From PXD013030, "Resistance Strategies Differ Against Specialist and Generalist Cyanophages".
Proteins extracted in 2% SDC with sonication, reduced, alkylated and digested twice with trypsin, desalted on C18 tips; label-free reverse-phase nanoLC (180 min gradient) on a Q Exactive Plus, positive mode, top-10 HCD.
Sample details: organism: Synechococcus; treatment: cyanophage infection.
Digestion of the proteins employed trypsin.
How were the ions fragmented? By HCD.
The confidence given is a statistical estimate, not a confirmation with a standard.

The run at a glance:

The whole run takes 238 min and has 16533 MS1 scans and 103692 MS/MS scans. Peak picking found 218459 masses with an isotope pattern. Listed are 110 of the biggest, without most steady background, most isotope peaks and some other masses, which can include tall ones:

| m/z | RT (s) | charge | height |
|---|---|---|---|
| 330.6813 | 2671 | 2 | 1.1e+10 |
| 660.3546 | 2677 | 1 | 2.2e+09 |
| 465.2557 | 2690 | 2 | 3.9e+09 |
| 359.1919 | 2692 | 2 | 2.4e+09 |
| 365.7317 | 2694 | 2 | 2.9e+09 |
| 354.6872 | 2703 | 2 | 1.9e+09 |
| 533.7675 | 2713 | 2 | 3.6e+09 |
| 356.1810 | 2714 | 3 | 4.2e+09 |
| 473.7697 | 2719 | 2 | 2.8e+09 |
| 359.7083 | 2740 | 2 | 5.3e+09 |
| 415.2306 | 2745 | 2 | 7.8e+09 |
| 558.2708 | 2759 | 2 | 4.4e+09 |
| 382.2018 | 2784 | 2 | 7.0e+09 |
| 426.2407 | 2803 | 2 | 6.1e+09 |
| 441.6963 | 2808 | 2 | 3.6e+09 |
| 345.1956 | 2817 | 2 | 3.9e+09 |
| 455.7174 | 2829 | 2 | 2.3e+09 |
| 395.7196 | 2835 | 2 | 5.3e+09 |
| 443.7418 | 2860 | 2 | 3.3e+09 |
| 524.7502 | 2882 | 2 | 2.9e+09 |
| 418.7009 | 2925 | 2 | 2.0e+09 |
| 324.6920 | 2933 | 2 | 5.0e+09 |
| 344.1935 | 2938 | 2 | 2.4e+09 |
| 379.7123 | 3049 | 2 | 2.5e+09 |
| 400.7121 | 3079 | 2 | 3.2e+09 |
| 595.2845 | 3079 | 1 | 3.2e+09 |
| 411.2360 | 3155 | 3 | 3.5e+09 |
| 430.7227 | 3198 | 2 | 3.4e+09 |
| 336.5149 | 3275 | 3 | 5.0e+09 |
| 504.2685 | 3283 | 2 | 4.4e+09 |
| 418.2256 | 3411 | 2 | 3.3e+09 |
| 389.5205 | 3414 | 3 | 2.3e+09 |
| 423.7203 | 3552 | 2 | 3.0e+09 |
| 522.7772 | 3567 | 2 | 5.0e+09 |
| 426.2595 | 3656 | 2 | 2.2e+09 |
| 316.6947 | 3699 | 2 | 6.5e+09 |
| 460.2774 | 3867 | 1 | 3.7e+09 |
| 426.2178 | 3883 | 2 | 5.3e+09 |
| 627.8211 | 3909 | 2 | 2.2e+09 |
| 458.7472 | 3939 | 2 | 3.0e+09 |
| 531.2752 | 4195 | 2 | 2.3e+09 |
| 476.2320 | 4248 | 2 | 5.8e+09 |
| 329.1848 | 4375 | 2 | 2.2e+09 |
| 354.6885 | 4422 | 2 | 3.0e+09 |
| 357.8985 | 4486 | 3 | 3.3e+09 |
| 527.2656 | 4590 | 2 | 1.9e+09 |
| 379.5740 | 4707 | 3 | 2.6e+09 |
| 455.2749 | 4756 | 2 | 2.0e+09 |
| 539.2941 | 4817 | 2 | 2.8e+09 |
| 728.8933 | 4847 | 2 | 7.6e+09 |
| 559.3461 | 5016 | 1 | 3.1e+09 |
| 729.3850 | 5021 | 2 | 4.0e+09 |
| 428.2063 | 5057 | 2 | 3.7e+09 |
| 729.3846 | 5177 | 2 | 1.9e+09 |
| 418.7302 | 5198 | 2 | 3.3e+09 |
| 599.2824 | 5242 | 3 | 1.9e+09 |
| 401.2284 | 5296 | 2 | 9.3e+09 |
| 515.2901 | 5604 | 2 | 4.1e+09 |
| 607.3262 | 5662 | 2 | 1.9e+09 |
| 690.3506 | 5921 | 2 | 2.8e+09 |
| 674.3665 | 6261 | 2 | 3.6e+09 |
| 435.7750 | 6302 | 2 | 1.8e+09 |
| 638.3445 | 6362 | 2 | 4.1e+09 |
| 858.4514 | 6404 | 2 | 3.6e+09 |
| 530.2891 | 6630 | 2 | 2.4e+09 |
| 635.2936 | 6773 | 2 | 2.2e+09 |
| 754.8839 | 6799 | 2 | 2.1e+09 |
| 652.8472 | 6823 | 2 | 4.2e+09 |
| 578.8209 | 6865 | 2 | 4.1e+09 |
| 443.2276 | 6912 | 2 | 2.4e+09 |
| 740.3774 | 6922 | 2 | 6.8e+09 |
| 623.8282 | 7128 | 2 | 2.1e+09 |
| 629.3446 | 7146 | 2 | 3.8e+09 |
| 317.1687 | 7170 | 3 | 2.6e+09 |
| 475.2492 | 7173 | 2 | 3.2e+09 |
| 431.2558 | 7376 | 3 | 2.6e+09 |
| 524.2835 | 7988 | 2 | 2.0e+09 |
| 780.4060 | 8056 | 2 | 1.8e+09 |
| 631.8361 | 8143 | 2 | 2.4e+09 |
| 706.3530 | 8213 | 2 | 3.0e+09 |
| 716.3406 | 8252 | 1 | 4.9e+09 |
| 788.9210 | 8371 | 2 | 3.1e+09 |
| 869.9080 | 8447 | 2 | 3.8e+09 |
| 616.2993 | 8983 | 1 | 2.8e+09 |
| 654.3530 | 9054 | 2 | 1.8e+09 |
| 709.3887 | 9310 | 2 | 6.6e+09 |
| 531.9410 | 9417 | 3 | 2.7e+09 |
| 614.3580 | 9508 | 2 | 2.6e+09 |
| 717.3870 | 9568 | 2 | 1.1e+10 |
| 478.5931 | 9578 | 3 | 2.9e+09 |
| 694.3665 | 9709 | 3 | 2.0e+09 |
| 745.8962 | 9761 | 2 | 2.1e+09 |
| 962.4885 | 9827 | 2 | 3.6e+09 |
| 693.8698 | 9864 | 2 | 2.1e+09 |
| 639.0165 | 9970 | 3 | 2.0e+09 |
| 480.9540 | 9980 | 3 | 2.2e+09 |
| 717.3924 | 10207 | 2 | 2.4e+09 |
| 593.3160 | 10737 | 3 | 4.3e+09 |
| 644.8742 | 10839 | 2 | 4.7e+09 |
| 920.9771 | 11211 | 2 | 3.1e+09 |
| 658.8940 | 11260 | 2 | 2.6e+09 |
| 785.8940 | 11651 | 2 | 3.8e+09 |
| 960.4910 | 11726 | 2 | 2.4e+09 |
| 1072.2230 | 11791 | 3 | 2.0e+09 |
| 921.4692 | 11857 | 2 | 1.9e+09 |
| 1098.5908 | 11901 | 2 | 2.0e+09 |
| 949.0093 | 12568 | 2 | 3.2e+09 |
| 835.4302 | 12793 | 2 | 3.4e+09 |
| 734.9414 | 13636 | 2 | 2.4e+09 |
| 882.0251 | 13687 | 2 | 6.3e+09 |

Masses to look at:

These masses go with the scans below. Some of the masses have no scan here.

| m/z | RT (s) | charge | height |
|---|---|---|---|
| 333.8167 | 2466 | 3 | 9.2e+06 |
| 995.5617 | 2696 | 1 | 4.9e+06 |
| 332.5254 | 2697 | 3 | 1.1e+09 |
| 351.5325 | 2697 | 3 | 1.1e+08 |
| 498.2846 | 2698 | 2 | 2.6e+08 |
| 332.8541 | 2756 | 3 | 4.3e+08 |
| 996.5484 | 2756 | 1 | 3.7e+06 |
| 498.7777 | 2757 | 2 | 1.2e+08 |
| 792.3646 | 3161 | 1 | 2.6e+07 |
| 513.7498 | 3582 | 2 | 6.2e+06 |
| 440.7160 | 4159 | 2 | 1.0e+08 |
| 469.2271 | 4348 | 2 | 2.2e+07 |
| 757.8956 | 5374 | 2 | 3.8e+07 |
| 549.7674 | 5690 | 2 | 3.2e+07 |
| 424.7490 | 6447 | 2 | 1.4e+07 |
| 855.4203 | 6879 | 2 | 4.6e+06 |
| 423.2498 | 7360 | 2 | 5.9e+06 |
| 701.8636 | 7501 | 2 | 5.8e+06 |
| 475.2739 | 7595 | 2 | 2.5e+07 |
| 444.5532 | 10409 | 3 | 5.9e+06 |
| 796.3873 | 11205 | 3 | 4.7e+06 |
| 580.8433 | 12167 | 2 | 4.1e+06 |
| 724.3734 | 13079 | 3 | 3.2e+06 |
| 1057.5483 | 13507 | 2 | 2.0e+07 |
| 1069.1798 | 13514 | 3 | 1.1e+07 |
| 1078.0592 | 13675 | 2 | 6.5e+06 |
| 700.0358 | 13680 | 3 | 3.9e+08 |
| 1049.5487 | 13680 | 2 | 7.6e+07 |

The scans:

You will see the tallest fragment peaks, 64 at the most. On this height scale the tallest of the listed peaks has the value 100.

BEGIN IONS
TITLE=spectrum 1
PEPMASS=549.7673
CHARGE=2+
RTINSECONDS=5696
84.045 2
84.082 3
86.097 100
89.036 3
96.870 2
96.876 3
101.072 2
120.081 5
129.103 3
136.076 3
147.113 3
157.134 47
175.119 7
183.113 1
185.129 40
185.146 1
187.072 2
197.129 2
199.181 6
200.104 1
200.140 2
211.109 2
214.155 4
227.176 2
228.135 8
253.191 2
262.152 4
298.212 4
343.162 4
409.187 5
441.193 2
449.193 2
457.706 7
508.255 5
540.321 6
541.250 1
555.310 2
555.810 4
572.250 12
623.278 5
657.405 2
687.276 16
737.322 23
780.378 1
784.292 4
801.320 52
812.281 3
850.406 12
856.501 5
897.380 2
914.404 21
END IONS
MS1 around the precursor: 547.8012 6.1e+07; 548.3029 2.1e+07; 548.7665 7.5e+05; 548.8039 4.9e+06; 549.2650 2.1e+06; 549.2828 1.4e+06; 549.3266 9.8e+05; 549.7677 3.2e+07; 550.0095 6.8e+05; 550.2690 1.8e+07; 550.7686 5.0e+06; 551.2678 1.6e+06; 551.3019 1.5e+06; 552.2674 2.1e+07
Candidate: ALINDYM(ox)SR
ID confidence: 99%
Peak labels: {"175.119": "y1", "262.152": "y2", "409.187": "y3", "572.250": "y4", "687.276": "y5", "801.320": "y6", "914.404": "y7", "457.706": "y7^2", "185.129": "b2", "298.212": "b3", "508.255": "y4-64", "623.278": "y5-64", "737.322": "y6-64", "784.292": "y6-17", "850.406": "y7-64", "897.380": "y7-17", "449.193": "y7-17^2", "157.134": "a2", "541.250": "precursor-17^2", "199.181": "LI-28 internal", "200.140": "IN-28 internal", "227.176": "LI internal", "228.135": "IN internal", "343.162": "IND internal", "86.097": "imm L/I", "136.076": "imm Y"}

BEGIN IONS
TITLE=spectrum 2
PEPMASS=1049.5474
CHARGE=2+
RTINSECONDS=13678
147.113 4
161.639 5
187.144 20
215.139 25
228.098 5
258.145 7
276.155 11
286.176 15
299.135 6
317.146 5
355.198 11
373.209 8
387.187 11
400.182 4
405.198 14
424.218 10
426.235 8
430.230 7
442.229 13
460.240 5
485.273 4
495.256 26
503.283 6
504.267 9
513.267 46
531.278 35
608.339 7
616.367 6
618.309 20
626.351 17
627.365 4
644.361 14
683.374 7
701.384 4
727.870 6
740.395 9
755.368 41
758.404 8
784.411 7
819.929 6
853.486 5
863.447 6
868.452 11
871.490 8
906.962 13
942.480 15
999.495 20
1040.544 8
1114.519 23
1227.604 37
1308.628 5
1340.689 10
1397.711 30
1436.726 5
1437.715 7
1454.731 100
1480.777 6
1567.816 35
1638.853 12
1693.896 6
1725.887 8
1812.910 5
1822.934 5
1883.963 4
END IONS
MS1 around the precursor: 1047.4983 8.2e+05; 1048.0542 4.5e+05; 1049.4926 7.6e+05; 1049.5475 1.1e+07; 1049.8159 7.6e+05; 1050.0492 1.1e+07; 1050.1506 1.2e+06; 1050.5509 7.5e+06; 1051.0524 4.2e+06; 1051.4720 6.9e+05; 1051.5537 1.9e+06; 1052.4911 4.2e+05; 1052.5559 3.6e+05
Candidate: TLASSAIGGILDMIHNVEEK
ID confidence: 99%
Peak labels: {"147.113": "y1", "276.155": "y2", "405.198": "y3", "504.267": "y4", "618.309": "y5", "755.368": "y6", "868.452": "y7", "999.495": "y8", "1114.519": "y9", "1227.604": "y10", "1340.689": "y11", "1397.711": "y12", "1454.731": "y13", "727.870": "y13^2", "1567.816": "y14", "784.411": "y14^2", "1638.853": "y15", "819.929": "y15^2", "1725.887": "y16", "863.447": "y16^2", "1812.910": "y17", "906.962": "y17^2", "1883.963": "y18", "942.480": "y18^2", "215.139": "b2", "286.176": "b3", "373.209": "b4", "460.240": "b5", "531.278": "b6", "644.361": "b7", "701.384": "b8", "758.404": "b9", "871.490": "b10", "1480.777": "b15", "1693.896": "b17", "1822.934": "b18", "258.145": "y2-18", "387.187": "y3-18", "1436.726": "y13-18", "1437.715": "y13-17", "355.198": "b4-18", "442.229": "b5-18", "513.267": "b6-18", "626.351": "b7-18", "683.374": "b8-18", "740.395": "b9-18", "187.144": "a2", "503.283": "a6", "616.367": "a7", "1040.544": "precursor-18^2", "317.146": "ASSA internal"}

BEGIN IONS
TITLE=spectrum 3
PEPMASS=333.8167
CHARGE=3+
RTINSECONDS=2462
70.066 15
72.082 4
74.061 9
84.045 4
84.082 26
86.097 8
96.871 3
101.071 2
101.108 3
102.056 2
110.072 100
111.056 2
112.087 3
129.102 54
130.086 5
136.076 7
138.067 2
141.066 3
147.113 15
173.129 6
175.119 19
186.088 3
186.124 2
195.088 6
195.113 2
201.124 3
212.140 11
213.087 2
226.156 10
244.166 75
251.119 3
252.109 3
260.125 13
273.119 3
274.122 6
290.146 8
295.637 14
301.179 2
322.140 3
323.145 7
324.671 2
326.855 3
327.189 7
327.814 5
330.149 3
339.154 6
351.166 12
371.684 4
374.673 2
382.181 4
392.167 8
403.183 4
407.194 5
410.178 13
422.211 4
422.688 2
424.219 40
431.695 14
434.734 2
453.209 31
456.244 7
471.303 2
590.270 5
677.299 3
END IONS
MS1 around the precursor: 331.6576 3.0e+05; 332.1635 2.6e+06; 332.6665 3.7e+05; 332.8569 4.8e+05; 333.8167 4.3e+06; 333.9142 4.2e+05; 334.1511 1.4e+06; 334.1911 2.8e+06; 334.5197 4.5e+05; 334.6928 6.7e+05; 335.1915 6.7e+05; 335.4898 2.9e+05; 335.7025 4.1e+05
Candidate: HGGASHYDR
ID confidence: 90%
Peak labels: {"175.119": "y1", "290.146": "y2", "453.209": "y3", "590.270": "y4", "295.637": "y4^2", "677.299": "y5", "339.154": "y5^2", "374.673": "y6^2", "403.183": "y7^2", "431.695": "y8^2", "195.088": "b2", "252.109": "b3", "323.145": "b4", "410.178": "b5", "274.122": "b6^2", "273.119": "y2-17", "330.149": "y5-18^2", "422.688": "y8-18^2", "392.167": "b5-18", "382.181": "a5", "327.814": "precursor-18^3", "186.088": "GGA internal", "110.072": "imm H", "112.087": "imm R-17", "136.076": "imm Y"}

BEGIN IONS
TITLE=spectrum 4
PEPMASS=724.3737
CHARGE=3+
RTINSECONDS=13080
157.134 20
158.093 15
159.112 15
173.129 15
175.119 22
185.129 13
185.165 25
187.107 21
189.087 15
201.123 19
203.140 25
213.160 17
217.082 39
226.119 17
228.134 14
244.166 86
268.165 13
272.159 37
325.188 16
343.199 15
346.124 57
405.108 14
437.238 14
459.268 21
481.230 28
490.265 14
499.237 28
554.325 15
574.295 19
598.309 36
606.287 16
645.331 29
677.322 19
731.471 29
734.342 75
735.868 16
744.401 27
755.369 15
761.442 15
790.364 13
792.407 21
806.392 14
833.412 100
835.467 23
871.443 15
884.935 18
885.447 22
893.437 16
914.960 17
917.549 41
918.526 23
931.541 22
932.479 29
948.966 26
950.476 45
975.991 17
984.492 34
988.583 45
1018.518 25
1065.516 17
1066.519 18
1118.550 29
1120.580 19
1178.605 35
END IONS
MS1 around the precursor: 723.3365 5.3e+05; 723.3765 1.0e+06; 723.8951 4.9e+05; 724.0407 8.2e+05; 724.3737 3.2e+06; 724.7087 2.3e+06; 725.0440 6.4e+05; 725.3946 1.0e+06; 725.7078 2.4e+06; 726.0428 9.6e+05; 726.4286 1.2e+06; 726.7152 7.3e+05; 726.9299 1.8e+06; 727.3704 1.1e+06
Candidate: VSVGLEHIDDIKADFEQALA at M+1
ID confidence: 90%
Peak labels: {"203.140": "y2", "187.107": "b2", "343.199": "b4", "835.467": "b8", "950.476": "b9", "1065.516": "b10", "1178.605": "b11", "884.935": "b16^2", "948.966": "b17^2", "984.492": "b18^2", "185.129": "y2-18", "268.165": "b3-18", "325.188": "b4-18", "932.479": "b9-18", "645.331": "b12-17^2", "975.991": "b18-17^2", "159.112": "a2", "1066.519": "b10 M+1"}

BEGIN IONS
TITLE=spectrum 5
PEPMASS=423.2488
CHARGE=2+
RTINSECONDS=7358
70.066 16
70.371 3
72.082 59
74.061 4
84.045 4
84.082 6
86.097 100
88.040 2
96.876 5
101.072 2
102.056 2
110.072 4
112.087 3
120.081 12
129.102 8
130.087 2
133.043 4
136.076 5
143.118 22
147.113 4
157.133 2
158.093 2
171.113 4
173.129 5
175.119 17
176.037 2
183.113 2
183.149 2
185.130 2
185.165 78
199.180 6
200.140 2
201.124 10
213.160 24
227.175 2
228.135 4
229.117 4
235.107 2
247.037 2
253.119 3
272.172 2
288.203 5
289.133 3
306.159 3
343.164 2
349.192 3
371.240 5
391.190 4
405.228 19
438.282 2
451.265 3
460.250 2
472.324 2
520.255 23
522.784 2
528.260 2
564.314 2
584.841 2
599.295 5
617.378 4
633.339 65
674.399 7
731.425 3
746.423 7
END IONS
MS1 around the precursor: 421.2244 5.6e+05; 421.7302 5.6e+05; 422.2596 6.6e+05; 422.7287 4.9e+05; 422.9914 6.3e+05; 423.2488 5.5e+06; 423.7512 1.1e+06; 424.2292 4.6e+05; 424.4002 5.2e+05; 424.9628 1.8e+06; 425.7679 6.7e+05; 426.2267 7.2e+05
Candidate: VIIDVMR
ID confidence: 99%
Peak labels: {"175.119": "y1", "306.159": "y2", "405.228": "y3", "520.255": "y4", "633.339": "y5", "746.423": "y6", "213.160": "b2", "158.093": "y1-17", "289.133": "y2-17", "185.165": "a2", "199.180": "II-28 internal", "201.124": "ID-28 internal", "227.175": "II internal", "229.117": "ID internal", "72.082": "imm V", "86.097": "imm L/I", "88.040": "imm D", "112.087": "imm R-17"}

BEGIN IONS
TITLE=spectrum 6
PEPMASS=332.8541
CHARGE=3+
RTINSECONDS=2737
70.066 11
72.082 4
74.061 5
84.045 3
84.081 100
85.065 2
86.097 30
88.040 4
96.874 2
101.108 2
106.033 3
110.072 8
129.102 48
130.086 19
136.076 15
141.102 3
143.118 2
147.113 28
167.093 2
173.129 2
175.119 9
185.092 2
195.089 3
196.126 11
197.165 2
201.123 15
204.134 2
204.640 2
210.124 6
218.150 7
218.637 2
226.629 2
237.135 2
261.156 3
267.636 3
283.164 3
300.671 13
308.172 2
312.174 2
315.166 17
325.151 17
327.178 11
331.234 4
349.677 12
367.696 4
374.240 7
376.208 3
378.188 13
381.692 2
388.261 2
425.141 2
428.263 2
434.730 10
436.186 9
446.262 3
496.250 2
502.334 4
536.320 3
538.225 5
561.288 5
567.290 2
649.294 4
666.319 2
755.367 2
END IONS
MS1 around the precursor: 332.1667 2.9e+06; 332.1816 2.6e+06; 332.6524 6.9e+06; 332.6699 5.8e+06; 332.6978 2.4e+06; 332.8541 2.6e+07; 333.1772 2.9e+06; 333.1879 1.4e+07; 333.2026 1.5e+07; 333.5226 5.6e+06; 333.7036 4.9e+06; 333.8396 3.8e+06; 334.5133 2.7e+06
Candidate: KLGHN(deam)DLAK
ID confidence: 99%
Peak labels: {"147.113": "y1", "74.061": "y1^2", "218.150": "y2", "331.234": "y3", "446.262": "y4", "561.288": "y5", "349.677": "y6^2", "755.367": "y7", "378.188": "y7^2", "434.730": "y8^2", "218.637": "b4^2", "666.319": "b6", "129.102": "y1-18", "130.086": "y1-17", "201.123": "y2-17", "141.102": "b3-18^2", "210.124": "b4-17^2", "267.636": "b5-17^2", "649.294": "b6-17", "325.151": "b6-17^2", "381.692": "b7-17^2", "101.108": "a1", "327.178": "precursor-17^3", "167.093": "GH-28 internal", "195.089": "GH internal", "308.172": "LGH internal", "425.141": "GHN(deam)D internal", "84.081": "imm K-17", "86.097": "imm L/I", "88.040": "imm D", "110.072": "imm H"}

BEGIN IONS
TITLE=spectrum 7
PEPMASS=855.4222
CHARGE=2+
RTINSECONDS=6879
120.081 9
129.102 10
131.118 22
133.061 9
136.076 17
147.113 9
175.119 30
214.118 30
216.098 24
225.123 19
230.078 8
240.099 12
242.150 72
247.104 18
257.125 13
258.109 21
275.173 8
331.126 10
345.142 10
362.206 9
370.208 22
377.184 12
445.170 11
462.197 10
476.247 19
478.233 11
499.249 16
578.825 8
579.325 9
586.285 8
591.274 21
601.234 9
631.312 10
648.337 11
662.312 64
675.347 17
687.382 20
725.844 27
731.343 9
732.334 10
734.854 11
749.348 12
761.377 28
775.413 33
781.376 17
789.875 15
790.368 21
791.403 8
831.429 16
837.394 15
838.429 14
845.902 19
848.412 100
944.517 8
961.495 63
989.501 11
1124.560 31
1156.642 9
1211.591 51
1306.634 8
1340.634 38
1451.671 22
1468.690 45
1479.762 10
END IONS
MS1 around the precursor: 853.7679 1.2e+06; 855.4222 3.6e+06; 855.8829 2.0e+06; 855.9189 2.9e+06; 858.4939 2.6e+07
Candidate: IQQESYLSVADNSGAK
ID confidence: 99%
Peak labels: {"147.113": "y1", "275.173": "y3", "362.206": "y4", "476.247": "y5", "591.274": "y6", "662.312": "y7", "761.377": "y8", "848.412": "y9", "961.495": "y10", "1124.560": "y11", "1211.591": "y12", "1340.634": "y13", "1468.690": "y14", "734.854": "y14^2", "242.150": "b2", "370.208": "b3", "499.249": "b4", "586.285": "b5", "749.348": "b6", "129.102": "y1-18", "1451.671": "y14-17", "725.844": "y14-18^2", "789.875": "y15-18^2", "790.368": "y15-17^2", "225.123": "b2-17", "731.343": "b6-18", "216.098": "SGA internal", "230.078": "DN internal", "240.099": "QE-18 internal", "257.125": "QQ internal", "258.109": "QE internal", "345.142": "QES internal", "136.076": "imm Y"}

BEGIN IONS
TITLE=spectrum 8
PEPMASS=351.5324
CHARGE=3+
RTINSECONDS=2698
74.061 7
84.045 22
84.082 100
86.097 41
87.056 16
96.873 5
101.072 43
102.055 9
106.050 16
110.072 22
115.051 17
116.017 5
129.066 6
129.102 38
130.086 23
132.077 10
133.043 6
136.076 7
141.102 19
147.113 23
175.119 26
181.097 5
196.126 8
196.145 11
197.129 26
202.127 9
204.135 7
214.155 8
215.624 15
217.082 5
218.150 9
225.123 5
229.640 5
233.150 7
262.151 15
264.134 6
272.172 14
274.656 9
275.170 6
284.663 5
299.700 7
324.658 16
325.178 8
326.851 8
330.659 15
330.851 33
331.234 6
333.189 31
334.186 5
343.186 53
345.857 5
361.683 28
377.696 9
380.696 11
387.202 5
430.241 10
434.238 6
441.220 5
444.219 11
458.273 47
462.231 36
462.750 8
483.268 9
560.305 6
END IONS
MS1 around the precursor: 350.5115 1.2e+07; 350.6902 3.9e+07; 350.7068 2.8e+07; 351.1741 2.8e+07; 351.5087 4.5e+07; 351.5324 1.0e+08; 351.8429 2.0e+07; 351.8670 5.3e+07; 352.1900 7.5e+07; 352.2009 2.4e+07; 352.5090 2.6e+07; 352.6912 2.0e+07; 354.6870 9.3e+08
Relative to scan 6, the neutral mass is about 56.03 Da heavier. The peaks in common include scan 6's y1, y1^2, y2 and y3. Shifted by that mass, divided by the ion's charge: scan 6's y6^2 to 377.696, y8^2 to 462.750.
Candidate: KLGH(cam)NDLAK
ID confidence: 55%
Other candidates: K(cam)LGHNDLAK (10%); (cam)-KLGHNDLAK (5%)
Peak labels (first sequence): {"147.113": "y1", "74.061": "y1^2", "218.150": "y2", "331.234": "y3", "560.305": "y5", "377.696": "y6^2", "462.750": "y8^2", "361.683": "b6^2", "129.102": "y1-18", "130.086": "y1-17", "141.102": "b3-18^2", "345.857": "precursor-17^3", "84.082": "imm K-17", "86.097": "imm L/I", "87.056": "imm N", "110.072": "imm H"}

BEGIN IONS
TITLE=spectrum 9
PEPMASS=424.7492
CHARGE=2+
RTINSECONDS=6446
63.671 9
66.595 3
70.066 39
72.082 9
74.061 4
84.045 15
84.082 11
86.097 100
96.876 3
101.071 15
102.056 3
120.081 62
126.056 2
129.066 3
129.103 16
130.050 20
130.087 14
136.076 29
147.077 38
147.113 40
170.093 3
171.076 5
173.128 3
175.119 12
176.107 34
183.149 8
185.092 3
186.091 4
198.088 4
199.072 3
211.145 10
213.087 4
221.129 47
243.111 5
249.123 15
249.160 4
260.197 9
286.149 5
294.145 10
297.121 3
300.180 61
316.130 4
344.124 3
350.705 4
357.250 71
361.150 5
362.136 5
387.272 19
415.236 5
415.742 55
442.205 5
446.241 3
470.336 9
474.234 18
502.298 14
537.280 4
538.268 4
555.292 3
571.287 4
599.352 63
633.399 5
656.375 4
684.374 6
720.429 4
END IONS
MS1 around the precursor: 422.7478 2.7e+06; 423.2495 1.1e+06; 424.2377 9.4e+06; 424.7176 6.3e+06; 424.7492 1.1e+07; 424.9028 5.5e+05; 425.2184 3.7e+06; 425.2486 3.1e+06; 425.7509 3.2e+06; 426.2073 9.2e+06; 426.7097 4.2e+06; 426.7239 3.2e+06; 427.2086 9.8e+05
Candidate: QSYLPLK
ID confidence: 99%
Peak labels: {"147.113": "y1", "260.197": "y2", "357.250": "y3", "470.336": "y4", "633.399": "y5", "720.429": "y6", "129.103": "y1-18", "130.087": "y1-17", "198.088": "b2-18", "199.072": "b2-17", "361.150": "b3-18", "362.136": "b3-17", "474.234": "b4-18", "571.287": "b5-18", "684.374": "b6-18", "101.071": "a1", "415.742": "precursor-18^2", "183.149": "LP-28 internal", "211.145": "LP internal", "70.066": "imm P", "84.045": "imm Q-17", "84.082": "imm K-17", "86.097": "imm L/I", "136.076": "imm Y"}

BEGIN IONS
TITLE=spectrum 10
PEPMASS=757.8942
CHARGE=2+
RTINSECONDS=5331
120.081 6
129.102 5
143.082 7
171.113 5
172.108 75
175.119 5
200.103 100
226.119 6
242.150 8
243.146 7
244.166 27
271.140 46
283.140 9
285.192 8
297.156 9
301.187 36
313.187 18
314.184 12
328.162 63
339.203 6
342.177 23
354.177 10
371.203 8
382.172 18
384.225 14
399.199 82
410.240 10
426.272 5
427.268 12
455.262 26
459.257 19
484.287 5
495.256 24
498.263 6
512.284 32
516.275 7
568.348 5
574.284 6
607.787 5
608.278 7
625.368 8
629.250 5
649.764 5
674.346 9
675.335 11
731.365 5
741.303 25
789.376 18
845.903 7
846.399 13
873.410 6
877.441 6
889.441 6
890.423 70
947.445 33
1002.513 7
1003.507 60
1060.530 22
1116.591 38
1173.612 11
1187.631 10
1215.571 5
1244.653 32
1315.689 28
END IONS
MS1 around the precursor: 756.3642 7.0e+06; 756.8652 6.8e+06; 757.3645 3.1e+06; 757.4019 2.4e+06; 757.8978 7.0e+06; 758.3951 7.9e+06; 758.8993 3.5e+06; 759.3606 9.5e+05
Candidate: AAGQALTTP(ox)PLESSR
ID confidence: 20%
Other candidates: AAGQALTTPP(ox)LESSR (20%)
Peak labels (first sequence): {"175.119": "y1", "1003.507": "y9", "1116.591": "y10", "1187.631": "y11", "1315.689": "y12", "143.082": "b2", "200.103": "b3", "328.162": "b4", "399.199": "b5", "512.284": "b6", "574.284": "y5-17", "382.172": "b5-17", "495.256": "b6-17", "172.108": "a3", "371.203": "a5", "484.287": "a6", "313.187": "QAL internal"}

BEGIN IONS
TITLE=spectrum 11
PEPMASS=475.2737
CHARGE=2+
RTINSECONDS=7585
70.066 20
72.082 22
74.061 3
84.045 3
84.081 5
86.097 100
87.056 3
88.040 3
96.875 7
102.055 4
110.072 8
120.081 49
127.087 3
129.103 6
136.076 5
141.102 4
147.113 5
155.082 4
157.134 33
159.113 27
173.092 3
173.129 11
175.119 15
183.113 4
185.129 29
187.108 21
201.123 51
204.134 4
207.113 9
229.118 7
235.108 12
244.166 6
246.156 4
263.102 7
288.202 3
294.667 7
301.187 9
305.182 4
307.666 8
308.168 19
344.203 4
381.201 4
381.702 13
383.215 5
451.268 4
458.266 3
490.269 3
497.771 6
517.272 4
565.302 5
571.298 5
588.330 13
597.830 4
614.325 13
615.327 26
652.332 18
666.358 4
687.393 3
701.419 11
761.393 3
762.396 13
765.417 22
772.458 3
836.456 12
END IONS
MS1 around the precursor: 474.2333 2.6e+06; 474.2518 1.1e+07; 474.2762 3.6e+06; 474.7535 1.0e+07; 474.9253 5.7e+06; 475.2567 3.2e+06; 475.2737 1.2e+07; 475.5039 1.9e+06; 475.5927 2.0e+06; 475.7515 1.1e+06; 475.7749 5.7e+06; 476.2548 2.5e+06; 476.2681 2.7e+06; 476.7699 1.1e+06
Candidate: LALSM(ox)LTGK
ID confidence: 99%
Peak labels: {"147.113": "y1", "204.134": "y2", "305.182": "y3", "565.302": "y5", "652.332": "y6", "765.417": "y7", "383.215": "y7^2", "836.456": "y8", "185.129": "b2", "129.103": "y1-18", "187.108": "y2-17", "201.123": "y4-17^2", "701.419": "y7-64", "772.458": "y8-64", "157.134": "a2", "74.061": "imm T", "84.081": "imm K-17", "86.097": "imm L/I"}

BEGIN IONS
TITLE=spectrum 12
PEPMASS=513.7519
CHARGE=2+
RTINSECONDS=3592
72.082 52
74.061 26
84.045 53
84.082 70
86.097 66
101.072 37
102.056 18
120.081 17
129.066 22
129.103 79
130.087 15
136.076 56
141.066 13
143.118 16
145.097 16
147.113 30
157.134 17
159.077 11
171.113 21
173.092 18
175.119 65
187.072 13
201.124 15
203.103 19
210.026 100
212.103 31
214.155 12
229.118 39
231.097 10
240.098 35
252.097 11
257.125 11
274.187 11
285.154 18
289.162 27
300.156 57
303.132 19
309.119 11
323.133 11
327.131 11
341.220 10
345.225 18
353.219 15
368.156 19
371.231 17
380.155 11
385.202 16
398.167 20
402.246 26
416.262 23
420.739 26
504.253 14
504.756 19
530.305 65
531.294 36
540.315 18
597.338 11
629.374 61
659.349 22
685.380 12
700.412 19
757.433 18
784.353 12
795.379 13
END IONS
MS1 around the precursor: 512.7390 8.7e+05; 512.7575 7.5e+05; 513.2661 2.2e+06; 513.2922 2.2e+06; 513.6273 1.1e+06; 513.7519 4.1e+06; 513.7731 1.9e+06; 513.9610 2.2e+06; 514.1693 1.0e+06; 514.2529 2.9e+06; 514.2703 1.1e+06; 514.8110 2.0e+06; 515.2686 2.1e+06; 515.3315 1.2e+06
Candidate: (pyro)-QQQQELNR
ID confidence: 99%
Peak labels: {"175.119": "y1", "289.162": "y2", "402.246": "y3", "531.294": "y4", "659.349": "y5", "240.098": "b2", "368.156": "b3", "385.202": "y6-18^2", "84.045": "a1", "212.103": "a2", "86.097": "imm L/I", "101.072": "imm Q", "102.056": "imm E"}

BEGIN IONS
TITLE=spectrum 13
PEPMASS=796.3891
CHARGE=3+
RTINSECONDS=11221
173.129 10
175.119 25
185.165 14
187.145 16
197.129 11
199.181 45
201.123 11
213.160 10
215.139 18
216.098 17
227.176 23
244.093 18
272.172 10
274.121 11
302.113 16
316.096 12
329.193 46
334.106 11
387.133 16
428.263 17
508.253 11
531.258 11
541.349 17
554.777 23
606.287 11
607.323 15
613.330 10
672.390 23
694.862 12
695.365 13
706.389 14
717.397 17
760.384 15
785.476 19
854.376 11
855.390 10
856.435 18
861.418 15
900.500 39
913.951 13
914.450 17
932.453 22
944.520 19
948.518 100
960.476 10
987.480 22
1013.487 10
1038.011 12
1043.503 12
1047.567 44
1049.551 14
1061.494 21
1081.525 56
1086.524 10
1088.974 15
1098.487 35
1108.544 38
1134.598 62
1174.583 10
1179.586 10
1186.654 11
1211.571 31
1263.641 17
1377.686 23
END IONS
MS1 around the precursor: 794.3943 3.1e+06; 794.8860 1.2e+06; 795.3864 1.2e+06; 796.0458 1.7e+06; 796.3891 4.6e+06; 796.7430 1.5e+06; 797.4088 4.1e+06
Candidate: DWIGRPDEEIIEATM(ox)SELHK at M+2
ID confidence: 90%
Peak labels: {"613.330": "y5", "861.418": "y7", "932.453": "y8", "1061.494": "y9", "531.258": "y9^2", "1174.583": "y10", "302.113": "b2", "1098.487": "b9", "1211.571": "b10", "606.287": "b10^2", "914.450": "y8-18", "274.121": "a2"}

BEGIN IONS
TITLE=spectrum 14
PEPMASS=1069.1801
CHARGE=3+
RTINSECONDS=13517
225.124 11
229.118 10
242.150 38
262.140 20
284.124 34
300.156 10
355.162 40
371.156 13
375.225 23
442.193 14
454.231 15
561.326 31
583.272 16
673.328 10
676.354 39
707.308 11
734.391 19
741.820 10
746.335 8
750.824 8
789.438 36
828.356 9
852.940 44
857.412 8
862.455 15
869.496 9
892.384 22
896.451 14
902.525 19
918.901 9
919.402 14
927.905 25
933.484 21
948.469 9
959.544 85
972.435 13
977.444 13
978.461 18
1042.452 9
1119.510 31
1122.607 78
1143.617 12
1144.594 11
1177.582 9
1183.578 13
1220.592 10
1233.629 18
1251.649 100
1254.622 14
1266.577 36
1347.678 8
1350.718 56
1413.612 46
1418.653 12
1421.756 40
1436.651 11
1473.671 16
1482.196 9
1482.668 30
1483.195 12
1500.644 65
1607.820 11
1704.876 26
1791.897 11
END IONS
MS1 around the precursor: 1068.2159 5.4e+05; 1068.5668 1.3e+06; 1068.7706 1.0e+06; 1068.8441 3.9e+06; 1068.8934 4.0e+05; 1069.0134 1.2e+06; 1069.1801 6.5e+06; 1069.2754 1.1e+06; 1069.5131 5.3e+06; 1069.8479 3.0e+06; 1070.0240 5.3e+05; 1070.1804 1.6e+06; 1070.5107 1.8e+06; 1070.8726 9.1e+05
Candidate: IQQDTDRDFFM(ox)SPGEAVEYGLIDSVIDK at M+1
ID confidence: 99%
Peak labels: {"262.140": "y2", "375.225": "y3", "561.326": "y5", "676.354": "y6", "789.438": "y7", "902.525": "y8", "959.544": "y9", "1122.607": "y10", "1251.649": "y11", "1350.718": "y12", "1421.756": "y13", "1607.820": "y15", "1704.876": "y16", "852.940": "y16^2", "1791.897": "y17", "896.451": "y17^2", "1482.196": "y26^2", "242.150": "b2", "857.412": "b7", "972.435": "b8", "1119.510": "b9", "1266.577": "b10", "1413.612": "b11", "707.308": "b11^2", "1500.644": "b12", "750.824": "b12^2", "892.384": "b15^2", "927.905": "b16^2", "977.444": "b17^2", "1233.629": "y11-18", "1473.671": "y26-17^2", "225.124": "b2-17", "1436.651": "b12-64", "741.820": "b12-18^2", "918.901": "b16-18^2", "229.118": "VE internal", "284.124": "PGE internal", "300.156": "EAV internal", "355.162": "PGEA internal", "371.156": "SPGE internal", "454.231": "PGEAV internal", "583.272": "PGEAVE internal", "919.402": "b16-18^2 M+1"}

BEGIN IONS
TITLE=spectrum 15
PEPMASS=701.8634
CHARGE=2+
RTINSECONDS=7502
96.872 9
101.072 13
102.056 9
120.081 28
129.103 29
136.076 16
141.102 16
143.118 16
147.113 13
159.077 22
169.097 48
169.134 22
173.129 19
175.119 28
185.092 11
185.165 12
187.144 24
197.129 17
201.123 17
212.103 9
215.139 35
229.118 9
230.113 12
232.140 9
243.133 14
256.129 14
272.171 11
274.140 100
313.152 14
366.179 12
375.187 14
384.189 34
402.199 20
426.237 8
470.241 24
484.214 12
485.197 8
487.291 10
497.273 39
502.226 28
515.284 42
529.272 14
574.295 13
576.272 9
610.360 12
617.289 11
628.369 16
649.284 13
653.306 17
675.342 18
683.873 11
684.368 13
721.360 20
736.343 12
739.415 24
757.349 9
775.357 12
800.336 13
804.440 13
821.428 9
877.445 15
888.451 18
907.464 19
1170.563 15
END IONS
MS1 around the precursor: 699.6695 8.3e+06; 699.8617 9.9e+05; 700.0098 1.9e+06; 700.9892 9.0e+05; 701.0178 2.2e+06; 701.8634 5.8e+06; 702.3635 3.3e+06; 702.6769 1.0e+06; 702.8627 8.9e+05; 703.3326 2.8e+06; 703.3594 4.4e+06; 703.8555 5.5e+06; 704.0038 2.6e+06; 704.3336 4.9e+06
Candidate: SAATALIGQTNTPAS
ID confidence: 99%
Peak labels: {"274.140": "y3", "375.187": "y4", "775.357": "y8", "888.451": "y9", "159.077": "b2", "230.113": "b3", "402.199": "b5", "515.284": "b6", "628.369": "b7", "256.129": "y3-18", "757.349": "y8-18", "212.103": "b3-18", "313.152": "b4-18", "384.189": "b5-18", "497.273": "b6-18", "610.360": "b7-18", "487.291": "a6", "101.072": "imm Q"}

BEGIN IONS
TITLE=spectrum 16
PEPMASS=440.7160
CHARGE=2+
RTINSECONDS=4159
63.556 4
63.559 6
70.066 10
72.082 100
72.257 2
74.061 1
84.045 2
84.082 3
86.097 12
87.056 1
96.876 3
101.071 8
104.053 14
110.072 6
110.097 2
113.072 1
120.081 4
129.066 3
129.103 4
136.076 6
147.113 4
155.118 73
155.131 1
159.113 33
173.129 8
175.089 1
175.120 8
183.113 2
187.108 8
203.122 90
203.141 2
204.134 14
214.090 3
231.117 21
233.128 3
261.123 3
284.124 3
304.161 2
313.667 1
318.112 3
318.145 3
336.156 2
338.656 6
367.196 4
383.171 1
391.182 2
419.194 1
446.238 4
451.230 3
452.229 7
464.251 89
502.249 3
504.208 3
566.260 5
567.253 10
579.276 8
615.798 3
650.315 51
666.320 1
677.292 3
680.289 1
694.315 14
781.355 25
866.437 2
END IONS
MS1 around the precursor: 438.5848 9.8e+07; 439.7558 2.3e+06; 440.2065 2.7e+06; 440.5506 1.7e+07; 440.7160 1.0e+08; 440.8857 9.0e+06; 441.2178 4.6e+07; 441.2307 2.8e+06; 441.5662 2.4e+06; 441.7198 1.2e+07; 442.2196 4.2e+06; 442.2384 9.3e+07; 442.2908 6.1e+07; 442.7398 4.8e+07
Candidate: VMADPYGK
ID confidence: 99%
Peak labels: {"147.113": "y1", "204.134": "y2", "367.196": "y3", "464.251": "y4", "579.276": "y5", "650.315": "y6", "781.355": "y7", "391.182": "y7^2", "231.117": "b2", "677.292": "b6", "129.103": "y1-18", "187.108": "y2-17", "446.238": "y4-18", "203.122": "a2", "233.128": "PY-28 internal", "261.123": "PY internal", "284.124": "ADP internal", "318.112": "MAD internal", "318.145": "PYG internal", "70.066": "imm P", "72.082": "imm V", "84.082": "imm K-17", "104.053": "imm M", "136.076": "imm Y"}

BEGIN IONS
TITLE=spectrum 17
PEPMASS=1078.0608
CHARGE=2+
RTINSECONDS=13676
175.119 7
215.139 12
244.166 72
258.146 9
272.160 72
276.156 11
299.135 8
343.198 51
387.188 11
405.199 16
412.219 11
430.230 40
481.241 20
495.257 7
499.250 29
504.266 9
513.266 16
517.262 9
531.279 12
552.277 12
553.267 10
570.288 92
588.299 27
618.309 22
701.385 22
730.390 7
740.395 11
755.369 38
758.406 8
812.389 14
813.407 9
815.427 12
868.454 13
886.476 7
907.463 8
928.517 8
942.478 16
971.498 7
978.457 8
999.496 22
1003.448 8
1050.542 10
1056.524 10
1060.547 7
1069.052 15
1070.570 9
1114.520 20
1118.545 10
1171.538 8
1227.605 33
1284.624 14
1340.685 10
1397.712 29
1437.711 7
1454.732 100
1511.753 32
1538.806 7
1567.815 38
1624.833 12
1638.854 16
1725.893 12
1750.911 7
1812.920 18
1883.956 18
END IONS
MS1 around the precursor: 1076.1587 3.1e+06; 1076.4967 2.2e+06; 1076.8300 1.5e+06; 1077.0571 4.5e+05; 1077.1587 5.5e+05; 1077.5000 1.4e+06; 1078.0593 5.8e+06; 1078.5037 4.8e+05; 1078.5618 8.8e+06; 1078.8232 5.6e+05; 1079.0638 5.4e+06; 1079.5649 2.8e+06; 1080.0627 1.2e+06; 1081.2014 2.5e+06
Relative to scan 2, the neutral mass is about 57.03 Da heavier. The peaks in common include scan 2's y12, y13, y14, y15, y16, y17, y18 and y18^2. Shifted by that mass: scan 2's b2 to 272.160, b3 to 343.198, b4 to 430.230, b5 to 517.262, b6 to 588.299.
Candidate: (cam)-TLASSAIGGILDMIHNVEEK
ID confidence: 70%
Peak labels: {"276.156": "y2", "405.199": "y3", "504.266": "y4", "618.309": "y5", "755.369": "y6", "868.454": "y7", "999.496": "y8", "1114.520": "y9", "1227.605": "y10", "1340.685": "y11", "1397.712": "y12", "1454.732": "y13", "1567.815": "y14", "1638.854": "y15", "1725.893": "y16", "1812.920": "y17", "1883.956": "y18", "942.478": "y18^2", "272.160": "b2", "343.198": "b3", "430.230": "b4", "517.262": "b5", "588.299": "b6", "701.385": "b7", "758.406": "b8", "815.427": "b9", "928.517": "b10", "1750.911": "b17", "258.146": "y2-18", "387.188": "y3-18", "1437.711": "y13-17", "412.219": "b4-18", "499.250": "b5-18", "570.288": "b6-18", "740.395": "b8-18", "244.166": "a2", "1069.052": "precursor-18^2"}

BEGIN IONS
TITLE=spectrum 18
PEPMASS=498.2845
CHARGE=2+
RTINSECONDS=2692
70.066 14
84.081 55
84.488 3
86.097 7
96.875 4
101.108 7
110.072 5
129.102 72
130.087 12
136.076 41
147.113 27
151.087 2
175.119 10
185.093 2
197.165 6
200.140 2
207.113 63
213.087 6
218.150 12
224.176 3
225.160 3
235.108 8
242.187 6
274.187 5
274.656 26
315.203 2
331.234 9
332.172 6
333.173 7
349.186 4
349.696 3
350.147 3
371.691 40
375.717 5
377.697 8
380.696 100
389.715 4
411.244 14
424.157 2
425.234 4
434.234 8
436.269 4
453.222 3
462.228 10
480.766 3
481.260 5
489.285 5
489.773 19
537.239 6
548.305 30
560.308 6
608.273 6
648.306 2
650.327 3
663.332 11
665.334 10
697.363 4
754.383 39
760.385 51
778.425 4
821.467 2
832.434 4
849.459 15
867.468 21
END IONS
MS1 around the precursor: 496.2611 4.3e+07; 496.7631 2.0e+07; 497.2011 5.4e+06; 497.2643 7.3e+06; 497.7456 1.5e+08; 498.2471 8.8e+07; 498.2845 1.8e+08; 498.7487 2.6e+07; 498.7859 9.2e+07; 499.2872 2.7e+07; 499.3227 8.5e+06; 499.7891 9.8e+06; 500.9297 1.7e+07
Relative to scan 6, this peptide measures about 0.99 Da lighter. Shared peaks include that scan's y1, y2 and y3. Moved by the same mass, divided by the ion's charge: scan 6's b6 to 665.334, y5 to 560.308, y6^2 to 349.186, y7 to 754.383, y7^2 to 377.697.
Candidate: KLGHNDLAK
ID confidence: 99%
Peak labels: {"147.113": "y1", "218.150": "y2", "331.234": "y3", "560.308": "y5", "697.363": "y6", "349.186": "y6^2", "754.383": "y7", "377.697": "y7^2", "867.468": "y8", "434.234": "y8^2", "242.187": "b2", "436.269": "b4", "665.334": "b6", "333.173": "b6^2", "778.425": "b7", "389.715": "b7^2", "849.459": "b8", "425.234": "b8^2", "129.102": "y1-18", "130.087": "y1-17", "200.140": "y2-18", "224.176": "b2-18", "225.160": "b2-17", "648.306": "b6-17", "832.434": "b8-17", "101.108": "a1", "821.467": "a8", "489.285": "precursor-18^2", "489.773": "precursor-17^2", "424.157": "GHND internal", "84.081": "imm K-17", "86.097": "imm L/I", "110.072": "imm H"}

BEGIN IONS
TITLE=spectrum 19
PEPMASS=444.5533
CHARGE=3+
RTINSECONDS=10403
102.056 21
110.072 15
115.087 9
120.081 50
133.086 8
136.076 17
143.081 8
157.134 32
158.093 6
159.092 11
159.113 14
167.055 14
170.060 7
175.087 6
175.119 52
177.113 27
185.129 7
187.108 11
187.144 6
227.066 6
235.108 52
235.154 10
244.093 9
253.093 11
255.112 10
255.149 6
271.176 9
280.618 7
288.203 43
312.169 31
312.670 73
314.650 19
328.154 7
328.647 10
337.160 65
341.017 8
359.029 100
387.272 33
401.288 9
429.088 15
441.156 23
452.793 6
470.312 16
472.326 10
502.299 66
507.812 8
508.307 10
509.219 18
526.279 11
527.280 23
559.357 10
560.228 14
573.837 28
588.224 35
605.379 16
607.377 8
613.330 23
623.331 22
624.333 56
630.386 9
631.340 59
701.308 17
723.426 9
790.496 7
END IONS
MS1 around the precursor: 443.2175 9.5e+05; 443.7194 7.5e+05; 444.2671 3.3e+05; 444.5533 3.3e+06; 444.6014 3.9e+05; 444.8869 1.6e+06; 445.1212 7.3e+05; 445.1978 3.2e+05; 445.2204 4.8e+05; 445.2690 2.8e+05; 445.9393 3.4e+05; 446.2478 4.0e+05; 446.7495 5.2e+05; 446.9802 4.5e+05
Candidate: GMHDFIEDVIR
ID confidence: 99%
Peak labels: {"175.119": "y1", "288.203": "y2", "387.272": "y3", "502.299": "y4", "631.340": "y5", "441.156": "b4", "588.224": "b5", "701.308": "b6", "158.093": "y1-17", "271.176": "y2-17", "613.330": "y5-18", "560.228": "a5", "102.056": "imm E", "110.072": "imm H", "120.081": "imm F"}

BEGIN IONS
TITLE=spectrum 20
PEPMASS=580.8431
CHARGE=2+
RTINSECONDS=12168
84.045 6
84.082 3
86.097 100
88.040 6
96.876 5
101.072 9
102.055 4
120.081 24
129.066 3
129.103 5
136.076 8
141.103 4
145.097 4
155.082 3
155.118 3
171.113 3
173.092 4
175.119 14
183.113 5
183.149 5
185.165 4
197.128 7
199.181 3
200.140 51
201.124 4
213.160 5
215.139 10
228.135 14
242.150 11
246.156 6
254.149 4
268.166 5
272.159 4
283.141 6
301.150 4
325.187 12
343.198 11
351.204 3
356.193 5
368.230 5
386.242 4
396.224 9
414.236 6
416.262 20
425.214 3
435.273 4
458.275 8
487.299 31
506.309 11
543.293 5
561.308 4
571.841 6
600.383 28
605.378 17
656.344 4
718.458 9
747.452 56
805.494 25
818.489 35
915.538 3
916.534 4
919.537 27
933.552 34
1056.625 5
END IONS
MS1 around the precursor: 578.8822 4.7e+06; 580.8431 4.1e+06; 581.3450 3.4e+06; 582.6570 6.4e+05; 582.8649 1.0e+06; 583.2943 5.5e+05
Candidate: NIQSIVAFLR
ID confidence: 99%
Peak labels: {"175.119": "y1", "435.273": "y3", "506.309": "y4", "605.378": "y5", "718.458": "y6", "805.494": "y7", "933.552": "y8", "228.135": "b2", "356.193": "b3", "915.538": "y8-18", "916.534": "y8-17", "458.275": "y8-18^2", "425.214": "b4-18", "200.140": "a2", "571.841": "precursor-18^2", "171.113": "VA internal", "183.113": "SI-18 internal", "185.165": "IV-28 internal", "201.124": "SI internal", "213.160": "IV internal", "242.150": "IQ internal", "84.045": "imm Q-17", "86.097": "imm L/I", "101.072": "imm Q", "120.081": "imm F"}

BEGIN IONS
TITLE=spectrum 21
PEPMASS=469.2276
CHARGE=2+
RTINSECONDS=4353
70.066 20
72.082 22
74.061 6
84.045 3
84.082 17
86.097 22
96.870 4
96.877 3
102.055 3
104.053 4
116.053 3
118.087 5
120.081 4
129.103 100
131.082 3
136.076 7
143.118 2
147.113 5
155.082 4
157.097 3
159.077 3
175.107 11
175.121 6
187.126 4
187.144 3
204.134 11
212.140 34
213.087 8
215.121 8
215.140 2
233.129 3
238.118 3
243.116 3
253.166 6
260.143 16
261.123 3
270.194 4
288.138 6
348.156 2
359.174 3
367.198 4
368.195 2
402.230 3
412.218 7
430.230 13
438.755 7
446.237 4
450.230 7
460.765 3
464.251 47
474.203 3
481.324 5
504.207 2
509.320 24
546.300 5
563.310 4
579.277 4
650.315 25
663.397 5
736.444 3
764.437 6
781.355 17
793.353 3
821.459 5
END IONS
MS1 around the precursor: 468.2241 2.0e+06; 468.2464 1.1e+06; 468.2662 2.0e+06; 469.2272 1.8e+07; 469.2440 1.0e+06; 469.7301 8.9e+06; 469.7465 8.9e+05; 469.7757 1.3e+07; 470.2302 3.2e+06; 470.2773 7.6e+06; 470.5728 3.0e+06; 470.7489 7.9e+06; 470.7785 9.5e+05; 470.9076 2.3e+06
Against scan 16, the neutral mass is about 57.02 Da heavier. Shared peaks include that scan's y1, y2, y3, y4, y5, y6 and y7. Moved by the same mass: that scan's b2 to 288.138.
Candidate: (cam)-VMADPYGK
ID confidence: 90%
Peak labels: {"147.113": "y1", "204.134": "y2", "367.198": "y3", "464.251": "y4", "579.277": "y5", "650.315": "y6", "781.355": "y7", "157.097": "b1", "288.138": "b2", "359.174": "b3", "474.203": "b4", "446.237": "y4-18", "129.103": "a1", "260.143": "a2", "213.087": "DP internal", "233.129": "PY-28 internal", "261.123": "PY internal", "70.066": "imm P", "72.082": "imm V", "84.082": "imm K-17", "104.053": "imm M", "136.076": "imm Y"}

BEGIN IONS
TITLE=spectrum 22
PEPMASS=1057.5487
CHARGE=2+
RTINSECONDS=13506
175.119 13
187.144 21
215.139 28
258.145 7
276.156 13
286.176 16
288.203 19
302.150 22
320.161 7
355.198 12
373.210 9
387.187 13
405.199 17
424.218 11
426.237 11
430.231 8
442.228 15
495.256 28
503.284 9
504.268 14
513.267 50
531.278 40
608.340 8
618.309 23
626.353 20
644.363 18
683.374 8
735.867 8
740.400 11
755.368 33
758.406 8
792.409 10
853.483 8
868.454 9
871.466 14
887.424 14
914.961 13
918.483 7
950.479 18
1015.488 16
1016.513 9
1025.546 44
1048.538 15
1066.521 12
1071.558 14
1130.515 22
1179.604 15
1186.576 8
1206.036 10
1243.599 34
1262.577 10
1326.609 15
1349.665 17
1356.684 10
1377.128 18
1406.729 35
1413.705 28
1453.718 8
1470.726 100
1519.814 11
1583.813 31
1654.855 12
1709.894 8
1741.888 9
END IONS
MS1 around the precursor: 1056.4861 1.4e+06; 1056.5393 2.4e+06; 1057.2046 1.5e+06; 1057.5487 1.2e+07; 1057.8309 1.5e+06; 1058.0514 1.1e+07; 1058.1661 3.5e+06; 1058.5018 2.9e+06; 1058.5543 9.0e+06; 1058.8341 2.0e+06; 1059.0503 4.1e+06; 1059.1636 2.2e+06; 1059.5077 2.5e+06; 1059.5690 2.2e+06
Compared with scan 2, the neutral mass is about 16.00 Da heavier. Recurring here: that scan's b7, b9, y2, y3, y4, y5, y6 and y7. Moved by the same mass: that scan's b17 to 1709.894, y8 to 1015.488, y9 to 1130.515, y10 to 1243.599, y11 to 1356.684.
Candidate: TLASSAIGGILDM(ox)IHNVEEK
ID confidence: 99%
Peak labels: {"276.156": "y2", "405.199": "y3", "504.268": "y4", "618.309": "y5", "755.368": "y6", "868.454": "y7", "1015.488": "y8", "1130.515": "y9", "1243.599": "y10", "1356.684": "y11", "1413.705": "y12", "1470.726": "y13", "735.867": "y13^2", "1583.813": "y14", "792.409": "y14^2", "1654.855": "y15", "1741.888": "y16", "914.961": "y17^2", "950.479": "y18^2", "215.139": "b2", "286.176": "b3", "373.210": "b4", "531.278": "b6", "644.363": "b7", "758.406": "b9", "1709.894": "b17", "258.145": "y2-18", "387.187": "y3-18", "1066.521": "y9-64", "1179.604": "y10-64", "1406.729": "y13-64", "1519.814": "y14-64", "918.483": "y18-64^2", "355.198": "b4-18", "442.228": "b5-18", "513.267": "b6-18", "626.353": "b7-18", "683.374": "b8-18", "740.400": "b9-18", "853.483": "b10-18", "187.144": "a2", "503.284": "a6", "1025.546": "precursor-64^2", "1048.538": "precursor-18^2"}

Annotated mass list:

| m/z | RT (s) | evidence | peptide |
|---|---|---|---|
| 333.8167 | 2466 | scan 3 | HGGASHYDR |
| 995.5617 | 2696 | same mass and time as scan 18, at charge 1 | KLGHNDLAK |
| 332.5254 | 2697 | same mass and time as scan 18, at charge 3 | KLGHNDLAK |
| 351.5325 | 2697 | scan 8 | KLGH(cam)NDLAK (uncertain) |
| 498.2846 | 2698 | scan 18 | KLGHNDLAK |
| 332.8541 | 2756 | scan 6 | KLGHN(deam)DLAK |
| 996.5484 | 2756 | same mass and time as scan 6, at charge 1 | KLGHN(deam)DLAK |
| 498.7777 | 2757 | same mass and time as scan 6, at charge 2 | KLGHN(deam)DLAK |
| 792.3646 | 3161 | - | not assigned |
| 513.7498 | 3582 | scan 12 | (pyro)-QQQQELNR |
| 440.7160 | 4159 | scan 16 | VMADPYGK |
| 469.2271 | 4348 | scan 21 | (cam)-VMADPYGK |
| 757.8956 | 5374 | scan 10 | AAGQALTTP(ox)PLESSR (only a guess) |
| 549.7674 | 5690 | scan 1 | ALINDYM(ox)SR |
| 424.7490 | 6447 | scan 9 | QSYLPLK |
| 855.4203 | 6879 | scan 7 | IQQESYLSVADNSGAK |
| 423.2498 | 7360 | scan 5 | VIIDVMR |
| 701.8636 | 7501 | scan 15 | SAATALIGQTNTPAS |
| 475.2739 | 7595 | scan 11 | LALSM(ox)LTGK |
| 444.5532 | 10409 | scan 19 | GMHDFIEDVIR |
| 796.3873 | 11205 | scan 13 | DWIGRPDEEIIEATM(ox)SELHK at M+2 |
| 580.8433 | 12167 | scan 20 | NIQSIVAFLR |
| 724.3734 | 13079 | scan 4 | VSVGLEHIDDIKADFEQALA at M+1 |
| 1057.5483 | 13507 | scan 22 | TLASSAIGGILDM(ox)IHNVEEK |
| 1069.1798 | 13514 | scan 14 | IQQDTDRDFFM(ox)SPGEAVEYGLIDSVIDK at M+1 |
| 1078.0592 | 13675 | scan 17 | (cam)-TLASSAIGGILDMIHNVEEK (uncertain) |
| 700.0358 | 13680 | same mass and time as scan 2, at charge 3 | TLASSAIGGILDMIHNVEEK |
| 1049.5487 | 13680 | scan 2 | TLASSAIGGILDMIHNVEEK |